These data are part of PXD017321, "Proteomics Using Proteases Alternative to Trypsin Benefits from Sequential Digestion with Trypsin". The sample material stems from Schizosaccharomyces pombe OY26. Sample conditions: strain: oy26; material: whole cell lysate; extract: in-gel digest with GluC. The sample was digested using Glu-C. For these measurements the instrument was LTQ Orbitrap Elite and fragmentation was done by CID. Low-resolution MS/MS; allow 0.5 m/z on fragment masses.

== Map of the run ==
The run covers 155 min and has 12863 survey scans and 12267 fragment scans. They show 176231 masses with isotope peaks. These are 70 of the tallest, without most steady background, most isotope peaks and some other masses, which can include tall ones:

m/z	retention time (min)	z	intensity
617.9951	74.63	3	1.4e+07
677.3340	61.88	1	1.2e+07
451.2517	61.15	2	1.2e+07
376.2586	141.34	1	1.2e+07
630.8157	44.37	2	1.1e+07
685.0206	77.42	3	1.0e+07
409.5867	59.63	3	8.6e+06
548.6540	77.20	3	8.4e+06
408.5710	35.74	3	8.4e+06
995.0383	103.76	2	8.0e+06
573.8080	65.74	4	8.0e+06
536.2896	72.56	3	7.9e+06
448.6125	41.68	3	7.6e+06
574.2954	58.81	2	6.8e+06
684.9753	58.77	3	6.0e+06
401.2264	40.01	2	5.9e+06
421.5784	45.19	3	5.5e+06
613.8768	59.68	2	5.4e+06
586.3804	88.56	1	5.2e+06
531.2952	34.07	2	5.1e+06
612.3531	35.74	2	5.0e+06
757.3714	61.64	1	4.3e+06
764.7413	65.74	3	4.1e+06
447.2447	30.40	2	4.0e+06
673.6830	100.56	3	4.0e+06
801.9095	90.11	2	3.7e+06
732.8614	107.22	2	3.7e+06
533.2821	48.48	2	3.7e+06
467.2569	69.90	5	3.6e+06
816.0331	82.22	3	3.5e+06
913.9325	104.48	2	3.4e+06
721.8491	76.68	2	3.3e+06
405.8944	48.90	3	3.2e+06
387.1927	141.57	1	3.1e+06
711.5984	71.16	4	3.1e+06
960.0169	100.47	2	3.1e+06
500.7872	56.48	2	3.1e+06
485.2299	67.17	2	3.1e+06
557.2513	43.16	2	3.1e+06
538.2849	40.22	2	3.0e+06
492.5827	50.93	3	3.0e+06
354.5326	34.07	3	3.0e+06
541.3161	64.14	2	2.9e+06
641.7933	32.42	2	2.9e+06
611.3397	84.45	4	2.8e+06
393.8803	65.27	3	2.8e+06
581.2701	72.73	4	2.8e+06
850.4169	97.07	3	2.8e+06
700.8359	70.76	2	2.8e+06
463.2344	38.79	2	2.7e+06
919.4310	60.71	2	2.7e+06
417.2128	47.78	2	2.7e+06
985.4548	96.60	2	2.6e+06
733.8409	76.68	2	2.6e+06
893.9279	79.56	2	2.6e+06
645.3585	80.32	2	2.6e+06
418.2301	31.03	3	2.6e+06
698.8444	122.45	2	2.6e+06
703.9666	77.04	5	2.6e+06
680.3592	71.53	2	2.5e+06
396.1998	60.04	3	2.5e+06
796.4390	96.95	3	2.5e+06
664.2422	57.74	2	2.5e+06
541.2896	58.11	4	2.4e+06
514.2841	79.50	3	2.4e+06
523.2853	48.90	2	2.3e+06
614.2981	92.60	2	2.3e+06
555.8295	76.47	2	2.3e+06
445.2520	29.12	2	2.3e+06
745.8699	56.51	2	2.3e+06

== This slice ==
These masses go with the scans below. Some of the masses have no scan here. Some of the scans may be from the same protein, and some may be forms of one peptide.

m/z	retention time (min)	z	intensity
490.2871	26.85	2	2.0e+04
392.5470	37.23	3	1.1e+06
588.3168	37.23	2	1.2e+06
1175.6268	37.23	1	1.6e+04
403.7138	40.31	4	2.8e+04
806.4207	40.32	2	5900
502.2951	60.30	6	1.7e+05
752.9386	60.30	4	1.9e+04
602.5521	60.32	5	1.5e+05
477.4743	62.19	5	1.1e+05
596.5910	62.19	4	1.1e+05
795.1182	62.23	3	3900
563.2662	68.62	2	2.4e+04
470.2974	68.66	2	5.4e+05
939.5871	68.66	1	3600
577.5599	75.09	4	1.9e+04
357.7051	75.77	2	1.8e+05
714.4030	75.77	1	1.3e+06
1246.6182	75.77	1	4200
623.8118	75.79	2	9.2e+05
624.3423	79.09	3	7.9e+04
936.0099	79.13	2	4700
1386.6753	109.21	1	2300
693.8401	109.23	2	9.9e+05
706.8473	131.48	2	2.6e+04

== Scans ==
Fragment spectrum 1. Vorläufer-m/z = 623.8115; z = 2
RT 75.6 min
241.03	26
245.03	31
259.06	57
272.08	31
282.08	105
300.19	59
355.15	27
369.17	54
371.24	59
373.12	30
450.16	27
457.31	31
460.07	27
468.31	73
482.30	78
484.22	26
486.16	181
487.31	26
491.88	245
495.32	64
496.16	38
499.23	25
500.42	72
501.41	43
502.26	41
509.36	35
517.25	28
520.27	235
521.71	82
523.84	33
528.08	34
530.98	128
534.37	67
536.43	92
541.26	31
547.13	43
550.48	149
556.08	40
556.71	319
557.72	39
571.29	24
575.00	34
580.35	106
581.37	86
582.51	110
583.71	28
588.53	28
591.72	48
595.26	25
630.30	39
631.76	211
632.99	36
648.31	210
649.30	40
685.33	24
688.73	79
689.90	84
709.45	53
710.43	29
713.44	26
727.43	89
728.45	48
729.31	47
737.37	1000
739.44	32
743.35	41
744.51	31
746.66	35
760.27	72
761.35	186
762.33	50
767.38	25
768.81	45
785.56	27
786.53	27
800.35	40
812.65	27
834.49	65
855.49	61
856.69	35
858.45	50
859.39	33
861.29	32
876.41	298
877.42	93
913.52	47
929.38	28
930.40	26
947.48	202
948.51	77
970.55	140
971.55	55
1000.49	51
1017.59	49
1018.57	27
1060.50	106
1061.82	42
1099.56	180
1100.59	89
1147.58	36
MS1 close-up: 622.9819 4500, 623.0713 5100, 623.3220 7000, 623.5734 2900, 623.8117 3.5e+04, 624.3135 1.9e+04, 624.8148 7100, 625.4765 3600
Assignments: y4 = 520.27; y5 = 648.31; y6 = 761.35; y7 = 876.41; y8 = 947.48; y9 = 1060.50; y9^2 = 530.98; y10 = 1147.58; b3 = 300.19; b4 = 371.24; b7 = 727.43; b8 = 855.49; b9 = 970.55; b10 = 1099.56; b10^2 = 550.48; y5-H2O = 630.30; y6-H2O = 743.35; y7-H2O = 858.45; b3-H2O = 282.08; b5-H2O = 468.31; b7-H2O = 709.45; y5 13C = 649.30; b7 13C = 728.45; y6 13C = 762.33; b8 13C = 856.69; y7 13C = 877.42; y8 13C = 948.51; b9 13C = 971.55; b10 13C = 1100.59
Best candidate: VSLADLQKDEE
How sure: 99%
Source protein: Small ribosomal subunit protein eS1B (rps102, O94438) (or a close relative)

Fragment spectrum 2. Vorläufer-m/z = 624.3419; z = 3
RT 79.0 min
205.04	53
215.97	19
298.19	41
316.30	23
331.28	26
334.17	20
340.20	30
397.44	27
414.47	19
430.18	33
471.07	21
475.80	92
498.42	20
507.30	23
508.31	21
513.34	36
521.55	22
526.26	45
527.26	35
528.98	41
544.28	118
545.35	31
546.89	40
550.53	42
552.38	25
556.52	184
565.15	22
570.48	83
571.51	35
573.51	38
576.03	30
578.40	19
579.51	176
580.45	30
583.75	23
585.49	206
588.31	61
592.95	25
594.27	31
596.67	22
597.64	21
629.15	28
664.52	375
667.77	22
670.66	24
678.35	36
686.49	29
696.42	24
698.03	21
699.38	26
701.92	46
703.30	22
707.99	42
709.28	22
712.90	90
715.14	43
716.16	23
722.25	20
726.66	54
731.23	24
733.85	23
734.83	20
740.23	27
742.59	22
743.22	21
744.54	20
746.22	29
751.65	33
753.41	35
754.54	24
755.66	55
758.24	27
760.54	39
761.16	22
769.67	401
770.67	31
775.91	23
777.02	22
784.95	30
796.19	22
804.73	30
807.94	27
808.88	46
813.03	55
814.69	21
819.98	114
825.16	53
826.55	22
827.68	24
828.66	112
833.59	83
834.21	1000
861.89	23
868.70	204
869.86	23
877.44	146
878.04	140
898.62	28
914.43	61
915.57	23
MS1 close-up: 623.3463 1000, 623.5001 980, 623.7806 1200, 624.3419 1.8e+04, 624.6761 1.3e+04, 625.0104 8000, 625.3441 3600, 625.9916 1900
Assignments: y2 = 205.04; y3 = 334.17; y5 = 544.28; y16^2 = 828.66; b2 = 215.97; b4 = 430.18; b6 = 588.31; b9 = 914.43; b11^2 = 579.51; b13^2 = 664.52; b15^2 = 769.67; b16^2 = 834.21; b16^3 = 556.52; b17^2 = 877.44; b17^3 = 585.49; b11-H2O^2 = 570.48; b17-H2O^2 = 868.70; y5 13C = 545.35; b9 13C = 915.57
Best candidate: SQDVGTKVVKDVAPLESV
How sure: 99%
Source protein: Small ribosomal subunit protein eS1B (rps102, O94438)

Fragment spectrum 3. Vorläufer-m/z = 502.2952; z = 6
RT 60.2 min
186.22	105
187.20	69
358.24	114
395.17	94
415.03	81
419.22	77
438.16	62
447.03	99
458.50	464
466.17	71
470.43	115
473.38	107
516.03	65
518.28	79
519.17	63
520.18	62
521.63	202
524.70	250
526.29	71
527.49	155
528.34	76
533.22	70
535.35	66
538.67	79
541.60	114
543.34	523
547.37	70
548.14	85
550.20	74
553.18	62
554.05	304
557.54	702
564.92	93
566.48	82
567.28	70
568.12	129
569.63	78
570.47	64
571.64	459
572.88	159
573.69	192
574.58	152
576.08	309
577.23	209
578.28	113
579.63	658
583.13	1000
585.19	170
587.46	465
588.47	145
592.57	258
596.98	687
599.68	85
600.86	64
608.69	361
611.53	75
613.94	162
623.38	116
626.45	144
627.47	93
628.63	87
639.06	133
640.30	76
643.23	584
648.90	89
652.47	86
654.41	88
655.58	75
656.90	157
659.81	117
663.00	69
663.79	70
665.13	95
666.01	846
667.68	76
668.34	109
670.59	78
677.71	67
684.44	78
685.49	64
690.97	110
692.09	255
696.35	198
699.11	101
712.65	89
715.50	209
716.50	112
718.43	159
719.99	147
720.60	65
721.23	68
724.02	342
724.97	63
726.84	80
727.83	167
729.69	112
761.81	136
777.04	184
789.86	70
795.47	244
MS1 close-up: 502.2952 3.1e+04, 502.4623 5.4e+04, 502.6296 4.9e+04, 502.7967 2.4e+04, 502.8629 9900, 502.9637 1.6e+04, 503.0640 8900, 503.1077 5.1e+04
Assignments: y5 = 587.46; y6 = 715.50; y8^2 = 458.50; y15^3 = 543.34; y20^3 = 724.02; b6 = 626.45; b10^2 = 527.49; b14^2 = 719.99; y5 13C = 588.47; y6 13C = 716.50
Best candidate: VKNVGKTLVNRTAGLKNANDSLKGRILE
How sure: 99%
Source protein: Small ribosomal subunit protein eS1B (rps102, O94438) (or a close relative)

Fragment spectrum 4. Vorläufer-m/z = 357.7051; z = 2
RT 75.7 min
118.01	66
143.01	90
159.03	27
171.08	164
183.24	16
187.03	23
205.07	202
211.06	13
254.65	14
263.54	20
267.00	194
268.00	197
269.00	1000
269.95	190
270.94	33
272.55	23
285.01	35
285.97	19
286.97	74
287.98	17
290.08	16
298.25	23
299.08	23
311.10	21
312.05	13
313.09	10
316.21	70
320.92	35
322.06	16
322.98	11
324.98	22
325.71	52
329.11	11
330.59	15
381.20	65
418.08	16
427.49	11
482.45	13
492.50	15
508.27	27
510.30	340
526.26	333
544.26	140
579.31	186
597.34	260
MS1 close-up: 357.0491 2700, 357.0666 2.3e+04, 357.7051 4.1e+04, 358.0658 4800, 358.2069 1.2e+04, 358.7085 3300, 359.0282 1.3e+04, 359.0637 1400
Assignments: y1 = 118.01; y2 = 205.07; y5 = 544.26; b2 = 171.08; b3 = 268.00; b4 = 381.20; b5 = 510.30; b6 = 597.34; y2-H2O = 187.03; y3-H2O = 316.21; y5-H2O = 526.26; b6-H2O = 579.31; a2 = 143.01
Best candidate: VAPLESV
How sure: 99%
Source protein: Small ribosomal subunit protein eS1B (rps102, O94438) (or a close relative)

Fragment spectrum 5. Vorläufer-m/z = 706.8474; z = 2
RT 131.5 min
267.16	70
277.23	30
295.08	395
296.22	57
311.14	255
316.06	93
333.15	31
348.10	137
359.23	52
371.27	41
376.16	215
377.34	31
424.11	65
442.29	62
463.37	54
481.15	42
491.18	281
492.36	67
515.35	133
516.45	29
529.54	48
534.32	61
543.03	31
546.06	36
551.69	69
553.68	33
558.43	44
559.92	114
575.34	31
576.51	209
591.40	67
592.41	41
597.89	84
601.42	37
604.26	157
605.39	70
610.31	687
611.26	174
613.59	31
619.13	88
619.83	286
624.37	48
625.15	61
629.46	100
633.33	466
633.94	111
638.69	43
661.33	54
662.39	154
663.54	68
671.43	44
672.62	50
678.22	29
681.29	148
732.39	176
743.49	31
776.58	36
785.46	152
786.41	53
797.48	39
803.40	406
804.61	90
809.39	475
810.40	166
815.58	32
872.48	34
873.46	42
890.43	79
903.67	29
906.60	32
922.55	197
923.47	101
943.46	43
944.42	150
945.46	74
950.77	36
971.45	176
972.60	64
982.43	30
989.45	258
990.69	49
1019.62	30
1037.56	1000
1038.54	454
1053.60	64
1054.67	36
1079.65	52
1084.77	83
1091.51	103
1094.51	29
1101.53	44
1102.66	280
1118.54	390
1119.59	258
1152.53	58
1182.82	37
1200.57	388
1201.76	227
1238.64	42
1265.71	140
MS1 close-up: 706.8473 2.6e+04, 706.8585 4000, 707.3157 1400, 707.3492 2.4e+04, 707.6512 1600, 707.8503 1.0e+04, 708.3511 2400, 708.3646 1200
Assignments: y2 = 295.08; y5 = 610.31; y6 = 681.29; y7 = 809.39; y8 = 922.55; y9 = 1037.56; y10 = 1200.57; b2 = 376.16; b3 = 491.18; b4 = 604.26; b5 = 732.39; b6 = 803.40; b8 = 971.45; b9 = 1118.54; b9^2 = 559.92; b10 = 1265.71; b10^2 = 633.33; b6-H2O = 785.46; b9-NH3 = 1101.53; a2 = 348.10; a7 = 872.48; a8 = 943.46; b2 13C = 377.34; b3 13C = 492.36; b4 13C = 605.39; y5 13C = 611.26; y7 13C = 810.40; y8 13C = 923.47; b8 13C = 972.60; y9 13C = 1038.54; b9 13C = 1119.59; y10 13C = 1201.76
Best candidate: [Delta:H(2)C(2)]-WYDIKAPAFFE
How sure: 85%
Source protein: Small ribosomal subunit protein eS1B (rps102, O94438) (or a close relative)

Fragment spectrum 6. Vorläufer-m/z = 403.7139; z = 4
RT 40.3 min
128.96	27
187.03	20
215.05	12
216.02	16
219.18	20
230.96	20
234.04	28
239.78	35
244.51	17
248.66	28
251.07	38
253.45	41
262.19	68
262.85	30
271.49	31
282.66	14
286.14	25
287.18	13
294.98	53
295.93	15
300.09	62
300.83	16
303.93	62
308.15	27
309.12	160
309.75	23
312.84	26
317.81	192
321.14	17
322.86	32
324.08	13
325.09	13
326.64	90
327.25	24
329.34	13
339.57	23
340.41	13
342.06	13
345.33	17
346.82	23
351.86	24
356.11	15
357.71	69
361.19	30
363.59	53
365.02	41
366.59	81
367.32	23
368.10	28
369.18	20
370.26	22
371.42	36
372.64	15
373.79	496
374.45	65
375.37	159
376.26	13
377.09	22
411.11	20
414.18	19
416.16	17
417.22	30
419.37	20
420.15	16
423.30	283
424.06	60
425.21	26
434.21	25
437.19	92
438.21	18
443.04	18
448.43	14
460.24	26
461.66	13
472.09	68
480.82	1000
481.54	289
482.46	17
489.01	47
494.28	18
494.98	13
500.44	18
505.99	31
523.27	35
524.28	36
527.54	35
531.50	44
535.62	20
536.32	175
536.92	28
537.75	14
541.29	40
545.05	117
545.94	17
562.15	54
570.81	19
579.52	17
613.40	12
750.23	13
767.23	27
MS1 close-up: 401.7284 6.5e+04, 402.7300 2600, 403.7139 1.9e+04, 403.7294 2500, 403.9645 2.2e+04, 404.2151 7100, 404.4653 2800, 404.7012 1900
Assignments: y2 = 262.19; y3 = 361.19; y4 = 460.24; y7^2 = 373.79; y8^2 = 423.30; y9^2 = 480.82; y10^2 = 545.05; b2 = 251.07; b3 = 308.15; b4 = 437.19; b5 = 524.28; b6^2 = 326.64; b7 = 767.23; b6-H2O^2 = 317.81; b7-H2O^2 = 375.37; b4 13C = 438.21
Best candidate: LHGESQDVGTKVVKD
How sure: 99%
Source protein: Small ribosomal subunit protein eS1B (rps102, O94438)

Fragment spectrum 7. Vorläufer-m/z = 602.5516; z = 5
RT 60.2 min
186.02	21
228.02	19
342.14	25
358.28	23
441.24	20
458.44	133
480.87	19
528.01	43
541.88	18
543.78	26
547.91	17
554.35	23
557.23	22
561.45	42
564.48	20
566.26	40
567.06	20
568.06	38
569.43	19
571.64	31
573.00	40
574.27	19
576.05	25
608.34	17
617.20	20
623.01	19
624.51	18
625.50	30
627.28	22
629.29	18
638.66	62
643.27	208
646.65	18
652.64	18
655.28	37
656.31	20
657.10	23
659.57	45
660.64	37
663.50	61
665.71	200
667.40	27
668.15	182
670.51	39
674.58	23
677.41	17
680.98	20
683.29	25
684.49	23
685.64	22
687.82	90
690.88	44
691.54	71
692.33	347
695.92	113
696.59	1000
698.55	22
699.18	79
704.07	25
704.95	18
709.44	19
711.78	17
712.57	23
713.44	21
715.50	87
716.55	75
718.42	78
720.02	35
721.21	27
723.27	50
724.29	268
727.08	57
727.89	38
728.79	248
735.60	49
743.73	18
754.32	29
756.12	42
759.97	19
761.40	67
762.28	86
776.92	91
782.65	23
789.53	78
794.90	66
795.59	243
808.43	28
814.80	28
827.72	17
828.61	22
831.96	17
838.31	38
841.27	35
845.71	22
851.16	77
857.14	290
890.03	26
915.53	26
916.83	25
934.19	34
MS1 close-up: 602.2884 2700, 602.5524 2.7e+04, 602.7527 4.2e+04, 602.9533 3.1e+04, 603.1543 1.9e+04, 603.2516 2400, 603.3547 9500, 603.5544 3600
Assignments: y6 = 715.50; y7 = 828.61; y8 = 915.53; y8^2 = 458.44; y12^2 = 665.71; y24^3 = 857.14; b3 = 342.14; b4 = 441.24; b15^2 or y14-H2O^2 = 776.92
Best candidate: VKNVGKTLVNRTAGLKNANDSLKGRILE
How sure: 99%
Source protein: Small ribosomal subunit protein eS1B (rps102, O94438) (or a close relative)

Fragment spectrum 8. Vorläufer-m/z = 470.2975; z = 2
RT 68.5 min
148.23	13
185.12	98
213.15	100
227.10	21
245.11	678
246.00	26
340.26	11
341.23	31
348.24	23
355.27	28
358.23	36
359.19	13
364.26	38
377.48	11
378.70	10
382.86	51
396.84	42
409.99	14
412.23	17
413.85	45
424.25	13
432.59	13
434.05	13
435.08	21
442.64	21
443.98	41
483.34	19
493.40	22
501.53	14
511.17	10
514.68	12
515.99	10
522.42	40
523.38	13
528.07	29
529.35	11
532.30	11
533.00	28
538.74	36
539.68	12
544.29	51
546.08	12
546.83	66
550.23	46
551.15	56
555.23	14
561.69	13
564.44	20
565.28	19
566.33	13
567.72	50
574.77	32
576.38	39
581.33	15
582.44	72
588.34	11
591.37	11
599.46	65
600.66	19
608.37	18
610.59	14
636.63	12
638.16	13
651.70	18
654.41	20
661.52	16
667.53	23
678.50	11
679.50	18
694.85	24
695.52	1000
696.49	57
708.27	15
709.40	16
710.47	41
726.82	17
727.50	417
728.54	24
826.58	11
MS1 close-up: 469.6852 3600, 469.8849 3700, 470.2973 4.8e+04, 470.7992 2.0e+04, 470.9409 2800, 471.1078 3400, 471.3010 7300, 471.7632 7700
Assignments: y2 = 245.11; y3 = 358.23; y5 = 599.46; y6 = 727.50; y6^2 = 364.26; y7^2 = 413.85; b2 = 213.15; b3 = 341.23; b5 = 582.44; b6 = 695.52; y2-H2O = 227.10; y6-NH3 = 710.47; b5-H2O = 564.44; a2 = 185.12; a6 = 667.53; b6 13C = 696.49; y6 13C = 728.54
Best candidate: LVQKLIPE
How sure: 99%
Source protein: Small ribosomal subunit protein eS1B (rps102, O94438) (or a close relative)

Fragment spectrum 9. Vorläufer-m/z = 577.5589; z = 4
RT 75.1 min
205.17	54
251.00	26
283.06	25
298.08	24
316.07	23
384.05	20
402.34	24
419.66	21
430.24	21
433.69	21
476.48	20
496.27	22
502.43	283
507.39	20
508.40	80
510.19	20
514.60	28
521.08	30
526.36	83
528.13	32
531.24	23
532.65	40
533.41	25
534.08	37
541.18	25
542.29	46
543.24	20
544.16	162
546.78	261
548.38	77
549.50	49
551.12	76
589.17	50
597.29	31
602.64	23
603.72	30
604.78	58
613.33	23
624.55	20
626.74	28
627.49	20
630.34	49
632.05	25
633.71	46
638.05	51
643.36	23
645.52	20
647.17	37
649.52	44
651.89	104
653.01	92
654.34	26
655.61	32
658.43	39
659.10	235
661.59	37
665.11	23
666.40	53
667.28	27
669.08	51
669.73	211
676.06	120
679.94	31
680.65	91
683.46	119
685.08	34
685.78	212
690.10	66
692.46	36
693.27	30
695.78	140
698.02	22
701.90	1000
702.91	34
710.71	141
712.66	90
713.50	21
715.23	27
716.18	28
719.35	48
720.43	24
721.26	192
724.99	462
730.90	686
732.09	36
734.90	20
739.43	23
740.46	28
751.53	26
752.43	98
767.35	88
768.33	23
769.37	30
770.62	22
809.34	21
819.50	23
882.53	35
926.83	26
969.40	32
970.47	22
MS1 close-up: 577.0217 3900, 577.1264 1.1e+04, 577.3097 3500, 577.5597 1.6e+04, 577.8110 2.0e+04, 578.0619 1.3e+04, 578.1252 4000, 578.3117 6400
Compared with scan 6, the neutral mass is about 695.38 Da heavier. The peaks in common include that scan's b2 and b7. Moved by the same mass, divided by the ion's charge: scan 6's y7^2 to 721.26 (y14^2 here).
Assignments: y5 = 544.16; y14^2 = 721.26; b2 = 251.00; b7 = 767.35; b13^2 = 676.06; b20^3 = 701.90; y14-H2O^2 or y14-NH3^2 = 712.66; b21^3 or b14-H2O^2 = 730.90; b7 13C = 768.33
Best candidate: LHGESQDVGTKVVKDVAPLESV
How sure: 95%
Source protein: Small ribosomal subunit protein eS1B (rps102, O94438)

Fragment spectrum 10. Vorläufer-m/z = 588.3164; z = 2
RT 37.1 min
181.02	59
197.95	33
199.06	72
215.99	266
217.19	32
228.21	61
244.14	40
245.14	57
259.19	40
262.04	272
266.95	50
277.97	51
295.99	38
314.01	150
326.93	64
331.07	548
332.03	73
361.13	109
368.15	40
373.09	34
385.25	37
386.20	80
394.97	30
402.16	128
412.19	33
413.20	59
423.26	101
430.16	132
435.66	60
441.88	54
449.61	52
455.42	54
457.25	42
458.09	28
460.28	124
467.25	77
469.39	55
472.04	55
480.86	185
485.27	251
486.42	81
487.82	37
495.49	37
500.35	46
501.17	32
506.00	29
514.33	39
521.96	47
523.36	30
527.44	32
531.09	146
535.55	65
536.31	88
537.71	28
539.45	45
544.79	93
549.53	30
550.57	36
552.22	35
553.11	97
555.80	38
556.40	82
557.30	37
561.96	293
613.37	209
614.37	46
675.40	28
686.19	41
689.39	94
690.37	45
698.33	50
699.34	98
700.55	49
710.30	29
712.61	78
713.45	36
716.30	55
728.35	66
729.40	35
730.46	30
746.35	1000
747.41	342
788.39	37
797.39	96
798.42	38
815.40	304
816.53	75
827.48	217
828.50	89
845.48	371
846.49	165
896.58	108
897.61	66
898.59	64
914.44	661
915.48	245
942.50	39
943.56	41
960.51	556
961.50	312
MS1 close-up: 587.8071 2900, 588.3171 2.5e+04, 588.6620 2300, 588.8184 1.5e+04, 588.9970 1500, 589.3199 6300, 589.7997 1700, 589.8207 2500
Relative to scan 6, the neutral mass is about 436.21 Da lighter. The peaks in common include scan 6's y2, y3, y4, y8^2, y9^2 and y10^2. Shifted by that mass: scan 6's b7 to 331.07 (b3 here).
Assignments: y2 = 262.04; y3 = 361.13; y4 = 460.28; y6 = 689.39; y7 = 746.35; y8 = 845.48; y8^2 = 423.26; y9 = 960.51; y9^2 = 480.86; y10^2 = 544.79; b2 = 215.99; b3 = 331.07; b4 = 430.16; b7 = 716.30; b8 = 815.40; b9 = 914.44; y7-H2O = 728.35; y8-H2O = 827.48; y9-H2O = 942.50; b2-H2O = 197.95; b2-NH3 = 199.06; b3-NH3 = 314.01; b4-H2O = 412.19; b4-NH3 = 413.20; b7-H2O = 698.33; b7-NH3 = 699.34; b8-H2O = 797.39; a4 = 402.16; y6 13C = 690.37; y7 13C = 747.41; b8 13C = 816.53; y8-H2O 13C = 828.50; y8 13C = 846.49; b9 13C = 915.48; y9 13C = 961.50
Best candidate: SQDVGTKVVKD
How sure: 99%
Source protein: Small ribosomal subunit protein eS1B (rps102, O94438)

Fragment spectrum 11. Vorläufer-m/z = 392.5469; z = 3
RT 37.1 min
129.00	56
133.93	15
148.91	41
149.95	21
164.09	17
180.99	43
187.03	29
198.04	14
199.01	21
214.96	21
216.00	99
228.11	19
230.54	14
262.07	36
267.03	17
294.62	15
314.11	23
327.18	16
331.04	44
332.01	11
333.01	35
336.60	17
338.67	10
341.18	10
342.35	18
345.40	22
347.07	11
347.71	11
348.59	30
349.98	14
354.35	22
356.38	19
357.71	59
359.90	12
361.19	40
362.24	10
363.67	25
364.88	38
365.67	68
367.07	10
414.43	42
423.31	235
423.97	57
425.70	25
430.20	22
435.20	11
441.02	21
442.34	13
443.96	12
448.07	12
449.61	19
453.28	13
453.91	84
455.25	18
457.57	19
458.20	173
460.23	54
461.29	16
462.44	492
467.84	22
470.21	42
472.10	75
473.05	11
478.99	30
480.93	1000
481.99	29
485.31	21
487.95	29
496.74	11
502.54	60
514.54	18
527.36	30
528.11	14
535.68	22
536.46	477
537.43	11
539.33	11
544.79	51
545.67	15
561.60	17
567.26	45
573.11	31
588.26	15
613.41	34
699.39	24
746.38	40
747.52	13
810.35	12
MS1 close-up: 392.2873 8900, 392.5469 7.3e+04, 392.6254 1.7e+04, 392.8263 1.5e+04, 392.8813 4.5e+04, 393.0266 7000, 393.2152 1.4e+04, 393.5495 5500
The same neutral mass as scan 10, at another charge and at about the same time. The peaks in common include that scan's b4, y2, y3, y4, y7, y8^2, y9^2 and y10^2.
Assignments: y2 = 262.07; y3 = 361.19; y4 = 460.23; y7 = 746.38; y8^2 = 423.31; y9^2 = 480.93; y10^2 = 544.79; b2 = 216.00; b3 = 331.04; b4 = 430.20; b9^2 = 458.20; b2-NH3 = 199.01; y3 13C = 362.24; y4 13C = 461.29; y7 13C = 747.52
Best candidate: SQDVGTKVVKD
How sure: 99%
Source protein: Small ribosomal subunit protein eS1B (rps102, O94438)

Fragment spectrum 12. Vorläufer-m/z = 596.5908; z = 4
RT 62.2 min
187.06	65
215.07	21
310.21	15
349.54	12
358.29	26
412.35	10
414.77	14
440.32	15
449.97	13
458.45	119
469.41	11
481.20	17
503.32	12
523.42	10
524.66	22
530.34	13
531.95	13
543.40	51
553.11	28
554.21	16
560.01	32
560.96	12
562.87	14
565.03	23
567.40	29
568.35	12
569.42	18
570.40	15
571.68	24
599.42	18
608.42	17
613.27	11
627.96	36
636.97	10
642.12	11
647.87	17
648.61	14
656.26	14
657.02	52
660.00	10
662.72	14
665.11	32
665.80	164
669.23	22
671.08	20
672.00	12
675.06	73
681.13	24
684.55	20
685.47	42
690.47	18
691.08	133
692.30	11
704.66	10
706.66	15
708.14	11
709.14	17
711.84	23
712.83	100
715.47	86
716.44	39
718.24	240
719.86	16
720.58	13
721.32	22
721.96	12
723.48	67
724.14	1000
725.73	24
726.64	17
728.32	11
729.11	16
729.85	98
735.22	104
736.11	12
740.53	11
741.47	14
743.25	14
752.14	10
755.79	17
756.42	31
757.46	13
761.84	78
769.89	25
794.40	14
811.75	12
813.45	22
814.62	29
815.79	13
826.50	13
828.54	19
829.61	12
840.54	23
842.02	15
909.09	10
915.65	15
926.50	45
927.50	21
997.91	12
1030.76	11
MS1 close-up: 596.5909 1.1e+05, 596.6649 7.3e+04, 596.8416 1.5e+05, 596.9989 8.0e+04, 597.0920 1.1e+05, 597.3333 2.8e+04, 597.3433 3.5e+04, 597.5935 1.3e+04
Relative to scan 7, this peptide measures about 625.39 Da lighter. Shared peaks include that scan's y6, y8^2 and y12^2.
Assignments: y6 = 715.47; y6^2 = 358.29; y8^2 = 458.45; y12^2 = 665.80; y13^2 = 729.85; y15^2 = 814.62; y19^3 = 691.08; y20^3 = 724.14; b2 = 215.07; b6 = 685.47; b7 = 756.42; b8 = 813.45; b9 = 926.50; b14^2 = 735.22; a2 = 187.06; y6 13C = 716.44; b7 13C = 757.46
Best candidate: TLVNRTAGLKNANDSLKGRILE
How sure: 99%
Source protein: Small ribosomal subunit protein eS1B (rps102, O94438) (or a close relative)

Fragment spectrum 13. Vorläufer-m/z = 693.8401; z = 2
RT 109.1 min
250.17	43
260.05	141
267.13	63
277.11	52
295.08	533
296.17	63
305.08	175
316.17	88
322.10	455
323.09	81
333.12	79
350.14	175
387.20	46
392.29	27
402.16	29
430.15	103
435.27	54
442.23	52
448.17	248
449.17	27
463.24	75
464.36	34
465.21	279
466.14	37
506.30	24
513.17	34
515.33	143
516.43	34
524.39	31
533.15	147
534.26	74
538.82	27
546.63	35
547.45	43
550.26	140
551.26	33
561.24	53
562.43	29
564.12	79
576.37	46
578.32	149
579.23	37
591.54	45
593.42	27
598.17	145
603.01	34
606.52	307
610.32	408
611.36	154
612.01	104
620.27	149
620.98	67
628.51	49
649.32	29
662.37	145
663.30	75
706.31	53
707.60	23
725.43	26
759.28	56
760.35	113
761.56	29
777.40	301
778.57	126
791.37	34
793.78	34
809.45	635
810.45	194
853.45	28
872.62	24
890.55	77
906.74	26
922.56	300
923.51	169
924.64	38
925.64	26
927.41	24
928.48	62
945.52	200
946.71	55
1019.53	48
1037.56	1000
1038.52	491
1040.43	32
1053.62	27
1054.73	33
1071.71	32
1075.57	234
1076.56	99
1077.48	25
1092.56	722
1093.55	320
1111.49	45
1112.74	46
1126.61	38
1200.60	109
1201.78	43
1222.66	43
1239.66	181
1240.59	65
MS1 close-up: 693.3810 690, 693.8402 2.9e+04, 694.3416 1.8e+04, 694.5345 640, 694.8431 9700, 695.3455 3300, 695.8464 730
Against scan 5, this peptide measures about 26.01 Da lighter. The peaks in common include scan 5's y2, y5, y7, y8, y9 and y10. Shifted by that mass: scan 5's b2 to 350.14, b3 to 465.21, b4 to 578.32, b5 to 706.31, b6 to 777.40.
Assignments: y2 = 295.08; y3 = 442.23; y4 = 513.17; y5 = 610.32; y7 = 809.45; y8 = 922.56; y9 = 1037.56; y10 = 1200.60; b2 = 350.14; b3 = 465.21; b4 = 578.32; b5 = 706.31; b6 = 777.40; b8 = 945.52; b9 = 1092.56; b10 = 1239.66; y2-H2O = 277.11; y7-H2O = 791.37; y9-H2O = 1019.53; b3-NH3 = 448.17; b6-NH3 = 760.35; b8-H2O = 927.41; b8-NH3 = 928.48; b9-NH3 = 1075.57; b10-NH3 = 1222.66; a2 = 322.10; a4 = 550.26; b3-NH3 13C = 449.17; b3 13C = 466.14; b4 13C = 579.23; y5 13C = 611.36; b6 13C = 778.57; y7 13C = 810.45; y8 13C = 923.51; b8 13C = 946.71; y9 13C = 1038.52; b9-NH3 13C = 1076.56; b9 13C = 1093.55; y10 13C = 1201.78; b10 13C = 1240.59
Best candidate: WYDIKAPAFFE
How sure: 99%
Source protein: Small ribosomal subunit protein eS1B (rps102, O94438) (or a close relative)

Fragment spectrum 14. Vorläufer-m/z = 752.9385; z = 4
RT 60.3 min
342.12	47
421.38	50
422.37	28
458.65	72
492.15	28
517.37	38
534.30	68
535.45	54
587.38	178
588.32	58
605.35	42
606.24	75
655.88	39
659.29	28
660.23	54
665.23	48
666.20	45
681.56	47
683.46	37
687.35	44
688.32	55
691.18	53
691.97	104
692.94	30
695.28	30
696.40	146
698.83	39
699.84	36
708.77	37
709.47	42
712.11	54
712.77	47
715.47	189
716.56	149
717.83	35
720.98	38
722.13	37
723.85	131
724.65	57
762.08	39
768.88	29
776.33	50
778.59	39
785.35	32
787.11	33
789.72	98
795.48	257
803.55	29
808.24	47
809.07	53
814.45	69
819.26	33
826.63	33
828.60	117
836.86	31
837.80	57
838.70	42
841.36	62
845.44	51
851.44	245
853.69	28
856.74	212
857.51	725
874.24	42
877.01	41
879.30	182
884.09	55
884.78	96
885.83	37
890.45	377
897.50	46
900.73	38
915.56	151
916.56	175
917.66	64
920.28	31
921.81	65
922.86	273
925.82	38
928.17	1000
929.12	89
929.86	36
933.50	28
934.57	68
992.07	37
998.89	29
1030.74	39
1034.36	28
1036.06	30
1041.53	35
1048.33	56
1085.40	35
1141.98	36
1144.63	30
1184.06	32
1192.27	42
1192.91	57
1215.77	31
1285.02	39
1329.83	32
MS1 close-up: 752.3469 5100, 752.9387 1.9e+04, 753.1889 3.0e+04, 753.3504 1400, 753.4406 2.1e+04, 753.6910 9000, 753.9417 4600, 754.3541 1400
Same neutral mass as scan 3, at another charge and at about the same time. The peaks in common include that scan's y5, y6 and y20^3.
Assignments: y5 = 587.38; y6 = 715.47; y7 = 828.60; y8 = 915.56; y9 = 1030.74; y10 = 1144.63; y11 = 1215.77; y12 = 1329.83; y20^3 = 723.85; y22^3 = 795.48; y26^3 = 928.17; b25^3 = 879.30; y5 13C = 588.32
Best candidate: VKNVGKTLVNRTAGLKNANDSLKGRILE
How sure: 99%
Source protein: Small ribosomal subunit protein eS1B (rps102, O94438) (or a close relative)

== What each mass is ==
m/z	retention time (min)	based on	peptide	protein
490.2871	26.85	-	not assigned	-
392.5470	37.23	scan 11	SQDVGTKVVKD	rps102
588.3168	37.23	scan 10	SQDVGTKVVKD	rps102
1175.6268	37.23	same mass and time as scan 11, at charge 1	SQDVGTKVVKD	rps102
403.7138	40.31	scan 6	LHGESQDVGTKVVKD	rps102
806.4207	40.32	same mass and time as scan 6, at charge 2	LHGESQDVGTKVVKD	rps102
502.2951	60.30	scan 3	VKNVGKTLVNRTAGLKNANDSLKGRILE	rps102 (or a close relative)
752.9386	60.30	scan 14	VKNVGKTLVNRTAGLKNANDSLKGRILE	rps102 (or a close relative)
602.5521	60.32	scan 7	VKNVGKTLVNRTAGLKNANDSLKGRILE	rps102 (or a close relative)
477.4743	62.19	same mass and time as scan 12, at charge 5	TLVNRTAGLKNANDSLKGRILE	rps102 (or a close relative)
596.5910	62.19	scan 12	TLVNRTAGLKNANDSLKGRILE	rps102 (or a close relative)
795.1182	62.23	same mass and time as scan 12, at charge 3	TLVNRTAGLKNANDSLKGRILE	rps102 (or a close relative)
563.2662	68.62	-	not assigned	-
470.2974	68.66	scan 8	LVQKLIPE	rps102 (or a close relative)
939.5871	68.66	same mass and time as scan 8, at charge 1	LVQKLIPE	rps102 (or a close relative)
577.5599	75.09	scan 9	LHGESQDVGTKVVKDVAPLESV	rps102
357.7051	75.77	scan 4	VAPLESV	rps102 (or a close relative)
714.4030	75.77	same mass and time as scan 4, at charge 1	VAPLESV	rps102 (or a close relative)
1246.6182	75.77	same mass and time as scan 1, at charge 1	VSLADLQKDEE	rps102 (or a close relative)
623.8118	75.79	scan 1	VSLADLQKDEE	rps102 (or a close relative)
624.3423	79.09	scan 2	SQDVGTKVVKDVAPLESV	rps102
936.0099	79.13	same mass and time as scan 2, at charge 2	SQDVGTKVVKDVAPLESV	rps102
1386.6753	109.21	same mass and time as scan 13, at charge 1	WYDIKAPAFFE	rps102 (or a close relative)
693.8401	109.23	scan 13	WYDIKAPAFFE	rps102 (or a close relative)
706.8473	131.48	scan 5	[Delta:H(2)C(2)]-WYDIKAPAFFE	rps102 (or a close relative)

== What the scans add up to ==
- Scans 1, 2, 3, 4, 5, 6, 7, 8, 9, 10, 11, 12, 13 and 14: 10 peptides of Small ribosomal subunit protein eS1B (rps102, O94438). These scans cover residues 29-78, 184-191 and 231-252 of its 252 residues. 6 of the peptides could also come from a close relative.